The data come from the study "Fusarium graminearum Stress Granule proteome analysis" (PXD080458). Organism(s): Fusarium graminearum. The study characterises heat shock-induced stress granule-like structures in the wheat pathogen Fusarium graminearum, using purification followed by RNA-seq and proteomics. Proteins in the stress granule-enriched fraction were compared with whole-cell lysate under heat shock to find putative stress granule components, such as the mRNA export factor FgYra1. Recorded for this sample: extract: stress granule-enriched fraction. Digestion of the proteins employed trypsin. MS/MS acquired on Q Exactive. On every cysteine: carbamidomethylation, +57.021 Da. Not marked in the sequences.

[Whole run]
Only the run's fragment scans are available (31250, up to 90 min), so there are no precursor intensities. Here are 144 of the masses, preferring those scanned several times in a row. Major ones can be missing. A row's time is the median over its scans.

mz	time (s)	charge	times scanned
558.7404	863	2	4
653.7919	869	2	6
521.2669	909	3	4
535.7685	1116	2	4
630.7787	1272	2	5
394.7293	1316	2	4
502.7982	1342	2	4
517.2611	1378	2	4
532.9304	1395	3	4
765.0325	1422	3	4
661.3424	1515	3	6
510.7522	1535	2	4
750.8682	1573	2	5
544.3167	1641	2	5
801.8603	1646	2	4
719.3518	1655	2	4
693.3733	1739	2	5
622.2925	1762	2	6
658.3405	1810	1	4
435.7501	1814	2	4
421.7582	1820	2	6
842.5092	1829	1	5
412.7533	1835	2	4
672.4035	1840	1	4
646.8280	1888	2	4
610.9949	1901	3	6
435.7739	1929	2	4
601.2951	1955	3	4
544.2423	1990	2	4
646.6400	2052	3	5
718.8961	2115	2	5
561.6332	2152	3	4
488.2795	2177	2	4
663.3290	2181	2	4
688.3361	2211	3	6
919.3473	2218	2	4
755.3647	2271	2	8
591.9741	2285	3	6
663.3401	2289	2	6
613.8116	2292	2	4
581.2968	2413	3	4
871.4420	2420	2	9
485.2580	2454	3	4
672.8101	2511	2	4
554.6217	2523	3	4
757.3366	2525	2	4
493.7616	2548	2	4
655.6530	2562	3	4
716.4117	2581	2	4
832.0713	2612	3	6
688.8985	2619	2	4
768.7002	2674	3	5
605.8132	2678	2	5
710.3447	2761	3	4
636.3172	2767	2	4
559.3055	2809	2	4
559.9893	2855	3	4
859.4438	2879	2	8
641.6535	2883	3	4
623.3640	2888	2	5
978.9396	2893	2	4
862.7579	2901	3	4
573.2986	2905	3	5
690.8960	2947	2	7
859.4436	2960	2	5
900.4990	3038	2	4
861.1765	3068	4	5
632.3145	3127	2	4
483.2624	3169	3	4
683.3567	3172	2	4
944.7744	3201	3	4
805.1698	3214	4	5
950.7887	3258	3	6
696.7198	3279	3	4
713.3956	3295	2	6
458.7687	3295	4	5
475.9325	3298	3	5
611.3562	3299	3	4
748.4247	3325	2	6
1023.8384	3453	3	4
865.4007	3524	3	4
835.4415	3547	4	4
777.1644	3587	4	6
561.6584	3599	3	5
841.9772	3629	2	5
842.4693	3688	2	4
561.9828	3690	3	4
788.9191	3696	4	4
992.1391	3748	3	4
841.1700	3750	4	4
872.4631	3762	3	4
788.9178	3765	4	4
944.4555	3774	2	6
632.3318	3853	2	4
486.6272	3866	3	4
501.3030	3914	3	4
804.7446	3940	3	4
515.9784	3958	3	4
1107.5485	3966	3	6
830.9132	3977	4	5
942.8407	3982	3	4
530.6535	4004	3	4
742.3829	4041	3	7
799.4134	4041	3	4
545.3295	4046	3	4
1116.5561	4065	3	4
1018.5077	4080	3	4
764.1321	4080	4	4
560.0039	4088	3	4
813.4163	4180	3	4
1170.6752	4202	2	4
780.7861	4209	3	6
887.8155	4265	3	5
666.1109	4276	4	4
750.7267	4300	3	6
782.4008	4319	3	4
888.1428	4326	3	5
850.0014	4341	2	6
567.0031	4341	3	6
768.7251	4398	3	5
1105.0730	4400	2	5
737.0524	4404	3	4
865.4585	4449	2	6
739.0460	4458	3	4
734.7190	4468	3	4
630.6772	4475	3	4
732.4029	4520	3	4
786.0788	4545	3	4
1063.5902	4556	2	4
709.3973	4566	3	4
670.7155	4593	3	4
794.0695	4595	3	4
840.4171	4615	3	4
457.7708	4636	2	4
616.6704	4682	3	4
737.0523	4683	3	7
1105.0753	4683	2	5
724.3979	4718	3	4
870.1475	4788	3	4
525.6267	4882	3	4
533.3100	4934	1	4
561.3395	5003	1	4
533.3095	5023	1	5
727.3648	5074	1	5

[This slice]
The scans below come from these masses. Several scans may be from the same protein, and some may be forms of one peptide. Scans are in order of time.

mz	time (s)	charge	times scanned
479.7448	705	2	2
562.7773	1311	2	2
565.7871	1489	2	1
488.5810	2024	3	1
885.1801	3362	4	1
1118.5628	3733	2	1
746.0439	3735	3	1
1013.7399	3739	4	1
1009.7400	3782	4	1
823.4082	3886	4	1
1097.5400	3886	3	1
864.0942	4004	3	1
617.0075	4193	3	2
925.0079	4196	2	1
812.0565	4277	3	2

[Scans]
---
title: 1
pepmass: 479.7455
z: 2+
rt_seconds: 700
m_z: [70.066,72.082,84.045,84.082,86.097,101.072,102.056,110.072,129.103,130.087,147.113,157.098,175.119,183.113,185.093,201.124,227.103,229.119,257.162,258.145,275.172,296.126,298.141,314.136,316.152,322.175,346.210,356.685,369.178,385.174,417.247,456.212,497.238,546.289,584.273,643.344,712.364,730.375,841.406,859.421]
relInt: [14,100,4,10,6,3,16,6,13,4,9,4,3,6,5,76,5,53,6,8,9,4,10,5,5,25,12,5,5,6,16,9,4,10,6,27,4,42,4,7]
Candidate: VESPEAAQK
Certainty: very strong, 99%
Peak labels: 70.066 imm P, 72.082 imm V, 84.045 imm E-H2O, 84.082 imm K-NH3, 101.072 imm Q, 102.056 imm E, 129.103 y1-H2O, 130.087 y1-NH3, 147.113 y1, 157.098 internal-SP-CO, 185.093 internal-SP, 201.124 a2, 227.103 internal-PE, 229.119 b2, 257.162 y2-H2O, 258.145 y2-NH3, 275.172 y2, 296.126 internal-ESP-H2O, 298.141 b3-H2O, 314.136 internal-ESP, 316.152 b3, 322.175 y6++, 346.210 y3, 356.685 y7-H2O++, 369.178 internal-PEAA, 385.174 internal-SPEA, 417.247 y4, 497.238 internal-PEAAQ, 546.289 y5, 643.344 y6, 712.364 y7-H2O, 730.375 y7, 841.406 y8-H2O, 859.421 y8

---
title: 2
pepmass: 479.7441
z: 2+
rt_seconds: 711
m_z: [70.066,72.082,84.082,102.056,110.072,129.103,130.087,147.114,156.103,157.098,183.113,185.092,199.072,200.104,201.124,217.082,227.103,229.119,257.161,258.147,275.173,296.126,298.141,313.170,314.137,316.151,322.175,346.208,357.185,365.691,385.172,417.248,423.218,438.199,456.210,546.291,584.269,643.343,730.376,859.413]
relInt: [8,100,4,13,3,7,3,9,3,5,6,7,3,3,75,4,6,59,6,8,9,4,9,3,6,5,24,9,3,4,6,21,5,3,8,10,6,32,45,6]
Same precursor as scan 1 and at about the same time. Shared peaks include scan 1's y2, y3, y4, y5, y6, y6++, y7 and y8.
Candidate: VESPEAAQK
Certainty: very strong, 99%
Peak labels: 70.066 imm P, 72.082 imm V, 84.082 imm K-NH3, 102.056 imm E, 129.103 y1-H2O, 130.087 y1-NH3, 147.114 y1, 157.098 internal-SP-CO, 185.092 internal-SP, 199.072 internal-ES-H2O, 200.104 internal-AQ, 201.124 a2, 217.082 internal-ES, 227.103 internal-PE, 229.119 b2, 257.161 y2-H2O, 258.147 y2-NH3, 275.173 y2, 296.126 internal-ESP-H2O, 298.141 b3-H2O, 313.170 y6-H2O++, 314.137 internal-ESP, 316.151 b3, 322.175 y6++, 346.208 y3, 365.691 y7++, 385.172 internal-SPEA, 417.248 y4, 546.291 y5, 643.343 y6, 730.376 y7, 859.413 y8

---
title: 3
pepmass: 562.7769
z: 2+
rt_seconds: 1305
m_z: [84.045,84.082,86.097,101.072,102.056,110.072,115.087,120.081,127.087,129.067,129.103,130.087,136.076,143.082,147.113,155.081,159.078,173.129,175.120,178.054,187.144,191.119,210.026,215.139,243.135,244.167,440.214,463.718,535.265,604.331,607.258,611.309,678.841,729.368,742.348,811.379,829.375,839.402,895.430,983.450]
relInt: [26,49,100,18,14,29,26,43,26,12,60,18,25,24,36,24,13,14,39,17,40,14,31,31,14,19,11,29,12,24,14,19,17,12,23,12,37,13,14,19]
Candidate: unidentified

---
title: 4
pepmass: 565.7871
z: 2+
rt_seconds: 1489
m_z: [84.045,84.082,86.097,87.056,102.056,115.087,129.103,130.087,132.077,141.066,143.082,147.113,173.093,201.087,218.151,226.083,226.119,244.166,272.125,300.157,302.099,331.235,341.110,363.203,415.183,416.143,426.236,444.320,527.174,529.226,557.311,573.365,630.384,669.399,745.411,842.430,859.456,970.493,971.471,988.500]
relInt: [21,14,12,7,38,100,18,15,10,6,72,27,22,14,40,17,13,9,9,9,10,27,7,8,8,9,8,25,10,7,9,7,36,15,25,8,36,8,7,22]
Candidate: AAENDGELLAK
Certainty: very strong, 99%
Peak labels: 84.045 imm E-H2O, 84.082 imm K-NH3, 86.097 imm L/I, 87.056 imm N, 102.056 imm E, 115.087 a2, 129.103 y1-H2O, 130.087 y1-NH3, 143.082 b2, 147.113 y1, 173.093 internal-AE-CO, 201.087 internal-AE, 218.151 y2, 272.125 b3, 300.157 internal-GEL, 302.099 internal-DGE, 331.235 y3, 415.183 internal-DGEL, 416.143 internal-ENDG, 444.320 y4, 573.365 y5, 630.384 y6, 745.411 y7, 842.430 y8-NH3, 859.456 y8, 970.493 y9-H2O, 971.471 y9-NH3, 988.500 y9

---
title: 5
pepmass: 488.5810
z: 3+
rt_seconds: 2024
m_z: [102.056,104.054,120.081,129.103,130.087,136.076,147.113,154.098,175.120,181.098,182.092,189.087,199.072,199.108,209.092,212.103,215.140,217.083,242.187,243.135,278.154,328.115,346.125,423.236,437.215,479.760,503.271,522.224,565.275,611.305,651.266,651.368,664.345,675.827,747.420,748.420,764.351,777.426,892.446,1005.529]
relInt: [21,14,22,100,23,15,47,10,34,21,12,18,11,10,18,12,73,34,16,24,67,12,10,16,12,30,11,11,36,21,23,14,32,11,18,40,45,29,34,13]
Candidate: LESEIKIEEDMK
Certainty: very strong, 99%
Peak labels: 102.056 imm E, 104.054 imm M, 129.103 y1-H2O, 130.087 y1-NH3, 147.113 y1, 189.087 internal-ES-CO, 199.072 internal-ES-H2O, 215.140 a2, 217.083 internal-ES, 242.187 internal-IK, 243.135 b2, 278.154 y2, 328.115 internal-ESE-H2O, 346.125 internal-ESE, 503.271 y8++, 522.224 y4, 611.305 y10++, 651.266 y5, 675.827 y11++, 764.351 y6, 892.446 y7, 1005.529 y8
Apparently also in the isolation window: QALVQFDR (2+), giving 175.120 y1, 437.215 y3, 565.275 y4, 664.345 y5, 777.426 y6

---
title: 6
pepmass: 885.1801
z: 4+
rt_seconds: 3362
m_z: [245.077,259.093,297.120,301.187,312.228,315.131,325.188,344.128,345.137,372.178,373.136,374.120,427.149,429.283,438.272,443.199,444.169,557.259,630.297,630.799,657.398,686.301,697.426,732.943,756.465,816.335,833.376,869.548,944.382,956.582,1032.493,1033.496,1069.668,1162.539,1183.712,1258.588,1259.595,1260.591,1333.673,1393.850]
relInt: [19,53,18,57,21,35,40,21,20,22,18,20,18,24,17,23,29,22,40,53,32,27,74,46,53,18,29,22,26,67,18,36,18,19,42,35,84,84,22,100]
Candidate: ANEELEEELDEEAEEENAAPINLSIVVEKPGK
Certainty: strong, 90%
Peak labels: 245.077 internal-DE, 259.093 internal-EE, 297.120 b3-H2O, 301.187 y3, 312.228 internal-IVV, 315.131 b3, 325.188 internal-PIN, 372.178 internal-EEL, 373.136 internal-NEE, 374.120 internal-DEE, 427.149 b4-NH3, 429.283 y4, 438.272 internal-PINL, 444.169 b4, 557.259 b5, 657.398 y6, 686.301 b6, 697.426 y13++, 732.943 y14++, 756.465 y7, 869.548 y8, 944.382 b8, 956.582 y9, 1069.668 y10, 1183.712 y11, 1393.850 y13

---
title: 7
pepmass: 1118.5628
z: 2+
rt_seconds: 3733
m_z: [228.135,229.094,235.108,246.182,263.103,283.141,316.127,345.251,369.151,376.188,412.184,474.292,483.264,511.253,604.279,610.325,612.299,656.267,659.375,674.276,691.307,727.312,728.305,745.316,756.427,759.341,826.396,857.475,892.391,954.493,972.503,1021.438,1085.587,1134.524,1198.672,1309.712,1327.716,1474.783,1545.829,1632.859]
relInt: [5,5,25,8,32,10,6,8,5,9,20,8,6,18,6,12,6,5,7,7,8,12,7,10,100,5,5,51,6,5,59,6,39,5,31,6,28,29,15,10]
Candidate: DFLNNSAFELIDTPGQEVVK
Certainty: very strong, 99%
Peak labels: 228.135 internal-LN, 229.094 internal-NN, 235.108 a2, 246.182 y2, 263.103 b2, 283.141 internal-PGQ, 316.127 internal-NNS, 345.251 y3, 376.188 b3, 412.184 internal-PGQE, 474.292 y4, 511.253 internal-PGQEV, 604.279 b5, 610.325 internal-PGQEVV, 659.375 y6, 674.276 b6-NH3, 691.307 b6, 745.316 b7-NH3, 756.427 y7, 857.475 y8, 892.391 b8-NH3, 954.493 y9-H2O, 972.503 y9, 1021.438 b9-NH3, 1085.587 y10, 1134.524 b10-NH3, 1198.672 y11, 1309.712 y12-H2O, 1327.716 y12, 1474.783 y13, 1545.829 y14, 1632.859 y15

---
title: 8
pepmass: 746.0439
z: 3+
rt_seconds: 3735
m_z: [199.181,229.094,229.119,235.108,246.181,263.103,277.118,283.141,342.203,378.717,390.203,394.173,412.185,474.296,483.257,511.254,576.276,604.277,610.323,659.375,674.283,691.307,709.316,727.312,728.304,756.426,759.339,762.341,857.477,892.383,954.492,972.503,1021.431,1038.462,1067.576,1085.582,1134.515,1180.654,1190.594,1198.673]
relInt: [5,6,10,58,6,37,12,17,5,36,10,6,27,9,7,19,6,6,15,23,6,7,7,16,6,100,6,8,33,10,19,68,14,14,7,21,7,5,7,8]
Same neutral mass as scan 7, at another charge and at about the same time. Recurring here: scan 7's y2, y4, y6, y7, y8, y9, y10 and y11.
Candidate: DFLNNSAFELIDTPGQEVVK
Certainty: very strong, 99%
Peak labels: 229.094 internal-NN, 229.119 internal-ID, 235.108 a2, 246.181 y2, 263.103 b2, 277.118 internal-FE, 283.141 internal-PGQ, 342.203 internal-LID, 378.717 y7++, 390.203 internal-FEL, 412.185 internal-PGQE, 474.296 y4, 511.254 internal-PGQEV, 576.276 a5, 604.277 b5, 610.323 internal-PGQEVV, 659.375 y6, 674.283 b6-NH3, 691.307 b6, 756.426 y7, 762.341 b7, 857.477 y8, 892.383 b8-NH3, 954.492 y9-H2O, 972.503 y9, 1021.431 b9-NH3, 1038.462 b9, 1067.576 y10-H2O, 1085.582 y10, 1134.515 b10-NH3, 1180.654 y11-H2O, 1198.673 y11

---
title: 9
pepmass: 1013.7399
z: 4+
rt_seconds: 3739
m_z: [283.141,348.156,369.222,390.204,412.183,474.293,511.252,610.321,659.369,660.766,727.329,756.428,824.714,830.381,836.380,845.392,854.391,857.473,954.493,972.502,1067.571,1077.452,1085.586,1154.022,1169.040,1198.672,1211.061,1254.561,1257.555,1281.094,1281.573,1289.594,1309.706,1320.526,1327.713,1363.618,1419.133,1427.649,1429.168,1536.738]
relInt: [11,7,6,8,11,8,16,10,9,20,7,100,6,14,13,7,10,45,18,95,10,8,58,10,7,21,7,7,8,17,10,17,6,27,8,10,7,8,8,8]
Against scan 7, this peptide measures about 1815.82 Da heavier. Recurring here: scan 7's y4, y6, y7, y8, y9, y10, y11 and y12.
Candidate: IEEDM(+15.99)KADEQDPASIKDFLNNSAFELIDTPGQEVVK
Certainty: strong, 90%
Peak labels: 283.141 internal-PGQ, 348.156 internal-AFE, 390.204 internal-FEL, 412.183 internal-QDPA, 474.293 y4, 511.252 internal-PGQEV, 610.321 internal-PGQEVV, 659.369 y6, 660.766 b11++, 756.428 y7, 836.380 b22+++, 857.473 y8, 954.493 y9-H2O, 972.502 y9, 1067.571 y10-H2O, 1077.452 b9, 1085.586 y10, 1198.672 y11, 1289.594 b23++, 1309.706 y12-H2O, 1320.526 b11, 1327.713 y12, 1419.133 b25-NH3++, 1427.649 b25++

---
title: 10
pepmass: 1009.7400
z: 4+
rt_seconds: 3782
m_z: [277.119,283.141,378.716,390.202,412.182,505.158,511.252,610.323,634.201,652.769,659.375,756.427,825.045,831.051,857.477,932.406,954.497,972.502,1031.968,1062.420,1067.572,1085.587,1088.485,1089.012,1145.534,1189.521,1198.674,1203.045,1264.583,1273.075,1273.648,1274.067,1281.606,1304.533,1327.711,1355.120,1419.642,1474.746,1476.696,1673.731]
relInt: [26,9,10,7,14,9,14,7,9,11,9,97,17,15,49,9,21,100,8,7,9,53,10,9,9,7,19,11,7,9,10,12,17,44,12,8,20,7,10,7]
Against scan 9, the neutral mass is about 16.00 Da lighter. Shared peaks include scan 9's y6, y7, y8, y9, y10, y11 and y12. Shifted by that mass, divided by the ion's charge: that scan's b11 to 1304.533, b11++ to 652.769, b22+++ to 831.051, b25++ to 1419.642.
Candidate: IEEDMKADEQDPASIKDFLNNSAFELIDTPGQEVVK
Certainty: strong, 90%
Peak labels: 277.119 internal-FE, 283.141 internal-PGQ, 378.716 y7++, 390.202 internal-FEL, 412.182 internal-QDPA, 505.158 internal-EEDM, 511.252 internal-PGQEV, 610.323 internal-PGQEVV, 652.769 b11++, 659.375 y6, 756.427 y7, 831.051 b22+++, 857.477 y8, 932.406 b8, 954.497 y9-H2O, 972.502 y9, 1031.968 b18++, 1067.572 y10-H2O, 1085.587 y10, 1145.534 b20++, 1189.521 b10, 1198.674 y11, 1273.075 b23-NH3++, 1304.533 b11, 1327.711 y12, 1355.120 b24++, 1419.642 b25++

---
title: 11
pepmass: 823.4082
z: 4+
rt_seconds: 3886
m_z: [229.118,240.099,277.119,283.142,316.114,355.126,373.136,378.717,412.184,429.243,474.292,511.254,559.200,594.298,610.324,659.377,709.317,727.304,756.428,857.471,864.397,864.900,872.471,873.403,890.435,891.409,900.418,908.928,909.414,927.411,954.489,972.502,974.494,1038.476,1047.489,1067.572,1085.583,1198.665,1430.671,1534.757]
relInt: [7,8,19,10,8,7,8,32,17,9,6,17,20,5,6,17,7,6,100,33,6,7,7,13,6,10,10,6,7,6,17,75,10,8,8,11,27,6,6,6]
Compared with scan 10, this peptide measures about 745.33 Da lighter. Recurring here: scan 10's y6, y7, y7++, y8, y9, y10 and y11. Moved by the same mass: that scan's b11 to 559.200 (b5 here).
Candidate: ADEQDPASIKDFLNNSAFELIDTPGQEVVK
Certainty: strong, 90%
Peak labels: 229.118 internal-ID, 277.119 internal-FE, 283.142 internal-PGQ, 316.114 b3, 355.126 internal-DEQ-H2O, 373.136 internal-DEQ, 378.717 y7++, 412.184 internal-QDPA, 429.243 y8++, 474.292 y4, 511.254 internal-PGQEV, 559.200 b5, 610.324 internal-PGQEVV, 659.377 y6, 756.428 y7, 857.471 y8, 864.397 b16-H2O++, 864.900 b16-NH3++, 873.403 b16++, 900.418 b17-NH3++, 908.928 b17++, 927.411 b9, 954.489 y9-H2O, 972.502 y9, 1038.476 b10-NH3, 1067.572 y10-H2O, 1085.583 y10, 1198.665 y11, 1430.671 b13

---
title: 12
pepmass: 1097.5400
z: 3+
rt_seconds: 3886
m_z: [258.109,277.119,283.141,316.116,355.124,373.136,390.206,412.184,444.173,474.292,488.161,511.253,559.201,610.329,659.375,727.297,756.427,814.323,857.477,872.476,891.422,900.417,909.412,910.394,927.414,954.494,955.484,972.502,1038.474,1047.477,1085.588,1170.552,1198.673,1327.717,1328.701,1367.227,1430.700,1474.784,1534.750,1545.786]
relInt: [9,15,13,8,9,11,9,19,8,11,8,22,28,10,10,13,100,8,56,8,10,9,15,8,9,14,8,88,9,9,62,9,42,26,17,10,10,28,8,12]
The same neutral mass as scan 11, in a different charge state and at about the same time. Shared peaks include that scan's b9, y4, y6, y7, y8, y9, y10 and y11.
Candidate: ADEQDPASIKDFLNNSAFELIDTPGQEVVK
Certainty: very strong, 99%
Peak labels: 258.109 internal-EQ, 277.119 internal-FE, 283.141 internal-PGQ, 316.116 b3, 355.124 internal-DEQ-H2O, 373.136 internal-DEQ, 390.206 internal-FEL, 412.184 internal-QDPA, 444.173 b4, 474.292 y4, 488.161 internal-DEQD, 511.253 internal-PGQEV, 559.201 b5, 659.375 y6, 727.297 b7, 756.427 y7, 814.323 b8, 857.477 y8, 900.417 b17-NH3++, 927.414 b9, 954.494 y9-H2O, 955.484 y9-NH3, 972.502 y9, 1038.474 b10-NH3, 1085.588 y10, 1198.673 y11, 1327.717 y12, 1474.784 y13

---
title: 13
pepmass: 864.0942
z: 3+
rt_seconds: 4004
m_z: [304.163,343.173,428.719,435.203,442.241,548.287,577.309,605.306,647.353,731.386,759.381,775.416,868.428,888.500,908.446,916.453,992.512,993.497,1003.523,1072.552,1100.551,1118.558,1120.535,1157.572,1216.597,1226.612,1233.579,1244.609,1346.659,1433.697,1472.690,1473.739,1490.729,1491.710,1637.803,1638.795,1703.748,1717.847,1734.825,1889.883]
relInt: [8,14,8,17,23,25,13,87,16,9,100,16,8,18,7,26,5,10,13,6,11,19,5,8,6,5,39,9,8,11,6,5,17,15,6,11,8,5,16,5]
Candidate: RADVYPGPPFGSLDDDLQVLMER
Certainty: very strong, 99%
Peak labels: 304.163 y2, 343.173 b3, 428.719 b8++, 435.203 y3, 442.241 b4, 548.287 y4, 577.309 a5, 605.306 b5, 647.353 y5, 731.386 a7, 759.381 b7, 775.416 y6, 888.500 y7, 908.446 b17++, 916.453 y16++, 993.497 y18++, 1003.523 y8, 1100.551 b10, 1118.558 y9, 1157.572 b11, 1226.612 b12-H2O, 1233.579 y10, 1244.609 b12, 1346.659 y11, 1433.697 y12, 1490.729 y13, 1637.803 y14, 1638.795 y14 isotope, 1734.825 y15

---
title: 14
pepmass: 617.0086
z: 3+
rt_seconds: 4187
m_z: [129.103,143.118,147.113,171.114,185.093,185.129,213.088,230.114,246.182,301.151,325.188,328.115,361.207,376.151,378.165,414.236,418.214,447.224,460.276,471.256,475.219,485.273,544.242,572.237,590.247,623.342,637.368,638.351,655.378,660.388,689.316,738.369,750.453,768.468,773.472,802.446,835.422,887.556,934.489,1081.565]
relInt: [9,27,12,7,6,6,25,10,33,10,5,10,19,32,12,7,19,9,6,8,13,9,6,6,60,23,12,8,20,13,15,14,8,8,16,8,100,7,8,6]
Candidate: GITQALAIFVPDYVDVK
Certainty: very strong, 99%
Peak labels: 129.103 y1-H2O, 143.118 a2, 147.113 y1, 171.114 b2, 185.093 internal-PD-CO, 185.129 internal-AL, 213.088 internal-PD, 230.114 internal-TQ, 246.182 y2, 301.151 internal-TQA, 361.207 y3, 376.151 internal-PDY, 378.165 internal-DYV, 414.236 internal-ITQA, 418.214 y7++, 460.276 y4, 471.256 b5, 475.219 internal-VPDY, 590.247 internal-PDYVD, 623.342 y5, 637.368 b7-H2O, 638.351 b7-NH3, 655.378 b7, 689.316 internal-PDYVDV, 738.369 y6, 750.453 b8-H2O, 768.468 b8, 835.422 y7, 934.489 y8, 1081.565 y9

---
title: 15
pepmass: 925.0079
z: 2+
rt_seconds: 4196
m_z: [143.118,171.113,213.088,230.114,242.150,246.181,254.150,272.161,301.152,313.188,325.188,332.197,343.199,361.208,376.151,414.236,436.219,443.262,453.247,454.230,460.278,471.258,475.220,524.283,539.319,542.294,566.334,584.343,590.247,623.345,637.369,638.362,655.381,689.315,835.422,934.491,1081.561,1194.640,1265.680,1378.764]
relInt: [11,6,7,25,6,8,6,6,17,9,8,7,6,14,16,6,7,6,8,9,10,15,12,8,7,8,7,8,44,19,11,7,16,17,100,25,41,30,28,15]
The same neutral mass as scan 14, in a different charge state and at about the same time. The peaks in common include that scan's b7, y2, y3, y4, y5, y7, y8 and y9.
Candidate: GITQALAIFVPDYVDVK
Certainty: strong, 95%
Peak labels: 143.118 a2, 171.113 b2, 213.088 internal-PD, 230.114 internal-TQ, 246.181 y2, 254.150 b3-H2O, 272.161 b3, 301.152 internal-TQA, 313.188 internal-QAL, 332.197 internal-AIF, 343.199 y3-H2O, 361.208 y3, 376.151 internal-PDY, 414.236 internal-ITQA, 443.262 a5, 453.247 b5-H2O, 454.230 b5-NH3, 460.278 y4, 471.258 b5, 475.220 internal-VPDY, 566.334 b6-H2O, 584.343 b6, 590.247 internal-PDYVD, 623.345 y5, 637.369 b7-H2O, 655.381 b7, 689.315 internal-PDYVDV, 835.422 y7, 934.491 y8, 1081.561 y9, 1194.640 y10, 1265.680 y11, 1378.764 y12

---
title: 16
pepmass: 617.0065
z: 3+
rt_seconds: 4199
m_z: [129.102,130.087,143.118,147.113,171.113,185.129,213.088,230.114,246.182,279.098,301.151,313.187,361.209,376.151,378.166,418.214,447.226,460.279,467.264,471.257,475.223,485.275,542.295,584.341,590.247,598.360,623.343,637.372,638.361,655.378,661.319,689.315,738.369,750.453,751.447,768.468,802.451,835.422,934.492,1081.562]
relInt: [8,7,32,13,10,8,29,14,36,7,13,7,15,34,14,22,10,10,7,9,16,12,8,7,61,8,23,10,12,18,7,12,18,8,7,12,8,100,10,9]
The same neutral mass as scan 15, in a different charge state and at about the same time. Recurring here: that scan's b7, y2, y3, y4, y5, y7, y8 and y9.
Candidate: GITQALAIFVPDYVDVK
Certainty: very strong, 99%
Peak labels: 129.102 y1-H2O, 130.087 y1-NH3, 143.118 a2, 147.113 y1, 171.113 b2, 185.129 internal-AL, 213.088 internal-PD, 230.114 internal-TQ, 246.182 y2, 279.098 internal-DY, 301.151 internal-TQA, 313.187 internal-QAL, 361.209 y3, 376.151 internal-PDY, 378.166 internal-DYV, 418.214 y7++, 460.279 y4, 471.257 b5, 475.223 internal-VPDY, 584.341 b6, 590.247 internal-PDYVD, 623.343 y5, 637.372 b7-H2O, 655.378 b7, 689.315 internal-PDYVDV, 738.369 y6, 750.453 b8-H2O, 768.468 b8, 835.422 y7, 934.492 y8, 1081.562 y9

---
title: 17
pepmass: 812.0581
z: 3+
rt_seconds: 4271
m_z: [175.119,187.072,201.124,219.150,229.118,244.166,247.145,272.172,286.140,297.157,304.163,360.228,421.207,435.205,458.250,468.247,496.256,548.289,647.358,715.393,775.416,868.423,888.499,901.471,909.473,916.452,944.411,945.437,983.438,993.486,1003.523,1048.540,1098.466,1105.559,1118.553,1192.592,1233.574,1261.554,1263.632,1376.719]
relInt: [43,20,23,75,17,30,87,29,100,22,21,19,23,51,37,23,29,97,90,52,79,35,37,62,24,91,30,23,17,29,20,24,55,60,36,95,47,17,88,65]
Compared with scan 13, the neutral mass is about 156.11 Da lighter. Shared peaks include that scan's y5, y6, y7, y8, y9, y10, y16++ and y18++. Moved by the same mass: that scan's b4 to 286.140 (b3 here).
Candidate: ADVYPGPPFGSLDDDLQVLMER
Certainty: very strong, 99%
Peak labels: 175.119 y1, 187.072 b2, 201.124 internal-SL, 229.118 internal-LD, 286.140 b3, 304.163 y2, 435.205 y3, 496.256 internal-PGPPF, 548.289 y4, 647.358 y5, 775.416 y6, 888.499 y7, 916.452 y16++, 993.486 y18++, 1003.523 y8, 1118.553 y9, 1233.574 y10

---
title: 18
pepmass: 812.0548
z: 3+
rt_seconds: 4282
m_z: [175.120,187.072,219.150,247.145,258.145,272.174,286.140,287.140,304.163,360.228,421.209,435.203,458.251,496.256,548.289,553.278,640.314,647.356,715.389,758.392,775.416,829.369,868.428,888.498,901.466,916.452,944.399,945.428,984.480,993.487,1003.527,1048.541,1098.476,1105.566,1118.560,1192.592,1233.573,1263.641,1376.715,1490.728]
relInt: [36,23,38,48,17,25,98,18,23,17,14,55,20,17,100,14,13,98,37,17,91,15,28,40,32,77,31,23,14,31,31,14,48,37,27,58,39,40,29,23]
Same precursor as scan 17 and at about the same time. Shared peaks include that scan's y5, y6, y7, y8, y9, y10, y16++ and y18++.
Candidate: ADVYPGPPFGSLDDDLQVLMER
Certainty: very strong, 99%
Peak labels: 175.120 y1, 187.072 b2, 258.145 a3, 286.140 b3, 287.140 y2-NH3, 304.163 y2, 435.203 y3, 496.256 internal-PGPPF, 548.289 y4, 553.278 internal-PGPPFG, 647.356 y5, 758.392 y6-NH3, 775.416 y6, 888.498 y7, 916.452 y16++, 984.480 y18-H2O++, 993.487 y18++, 1003.527 y8, 1118.560 y9, 1233.573 y10, 1490.728 y13

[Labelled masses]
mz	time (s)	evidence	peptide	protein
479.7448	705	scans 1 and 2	VESPEAAQK	Mitochondrial acidic protein MAM33 (A0A2H3FM51)
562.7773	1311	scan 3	not assigned	-
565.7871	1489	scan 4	AAENDGELLAK	Mitochondrial acidic protein MAM33 (A0A2H3FM51)
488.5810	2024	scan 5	LESEIKIEEDMK	Mitochondrial acidic protein MAM33 (A0A2H3FM51)
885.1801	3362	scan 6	ANEELEEELDEEAEEENAAPINLSIVVEKPGK	Mitochondrial acidic protein MAM33 (A0A2H3FM51)
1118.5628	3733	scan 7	DFLNNSAFELIDTPGQEVVK	Mitochondrial acidic protein MAM33 (A0A2H3FM51)
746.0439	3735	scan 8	DFLNNSAFELIDTPGQEVVK	Mitochondrial acidic protein MAM33 (A0A2H3FM51)
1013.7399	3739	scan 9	IEEDM(+15.99)KADEQDPASIKDFLNNSAFELIDTPGQEVVK	Mitochondrial acidic protein MAM33 (A0A2H3FM51)
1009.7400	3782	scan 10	IEEDMKADEQDPASIKDFLNNSAFELIDTPGQEVVK	Mitochondrial acidic protein MAM33 (A0A2H3FM51)
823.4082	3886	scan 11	ADEQDPASIKDFLNNSAFELIDTPGQEVVK	Mitochondrial acidic protein MAM33 (A0A2H3FM51)
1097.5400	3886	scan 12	ADEQDPASIKDFLNNSAFELIDTPGQEVVK	Mitochondrial acidic protein MAM33 (A0A2H3FM51)
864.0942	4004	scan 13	RADVYPGPPFGSLDDDLQVLMER	Mitochondrial acidic protein MAM33 (A0A2H3FM51)
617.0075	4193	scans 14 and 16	GITQALAIFVPDYVDVK	Mitochondrial acidic protein MAM33 (A0A2H3FM51)
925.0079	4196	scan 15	GITQALAIFVPDYVDVK	Mitochondrial acidic protein MAM33 (A0A2H3FM51)
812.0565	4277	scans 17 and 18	ADVYPGPPFGSLDDDLQVLMER	Mitochondrial acidic protein MAM33 (A0A2H3FM51)

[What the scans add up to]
- Scans 1, 2, 4, 5, 6, 7, 8, 9, 10, 11, 12, 13, 14, 15, 16, 17 and 18: 10 peptides of Mitochondrial acidic protein MAM33 (FUG_LOCUS244940, A0A2H3FM51, Gibberella zeae). These scans cover residues 54-106, 156-187, 219-250 and 256-272 of its 290 residues.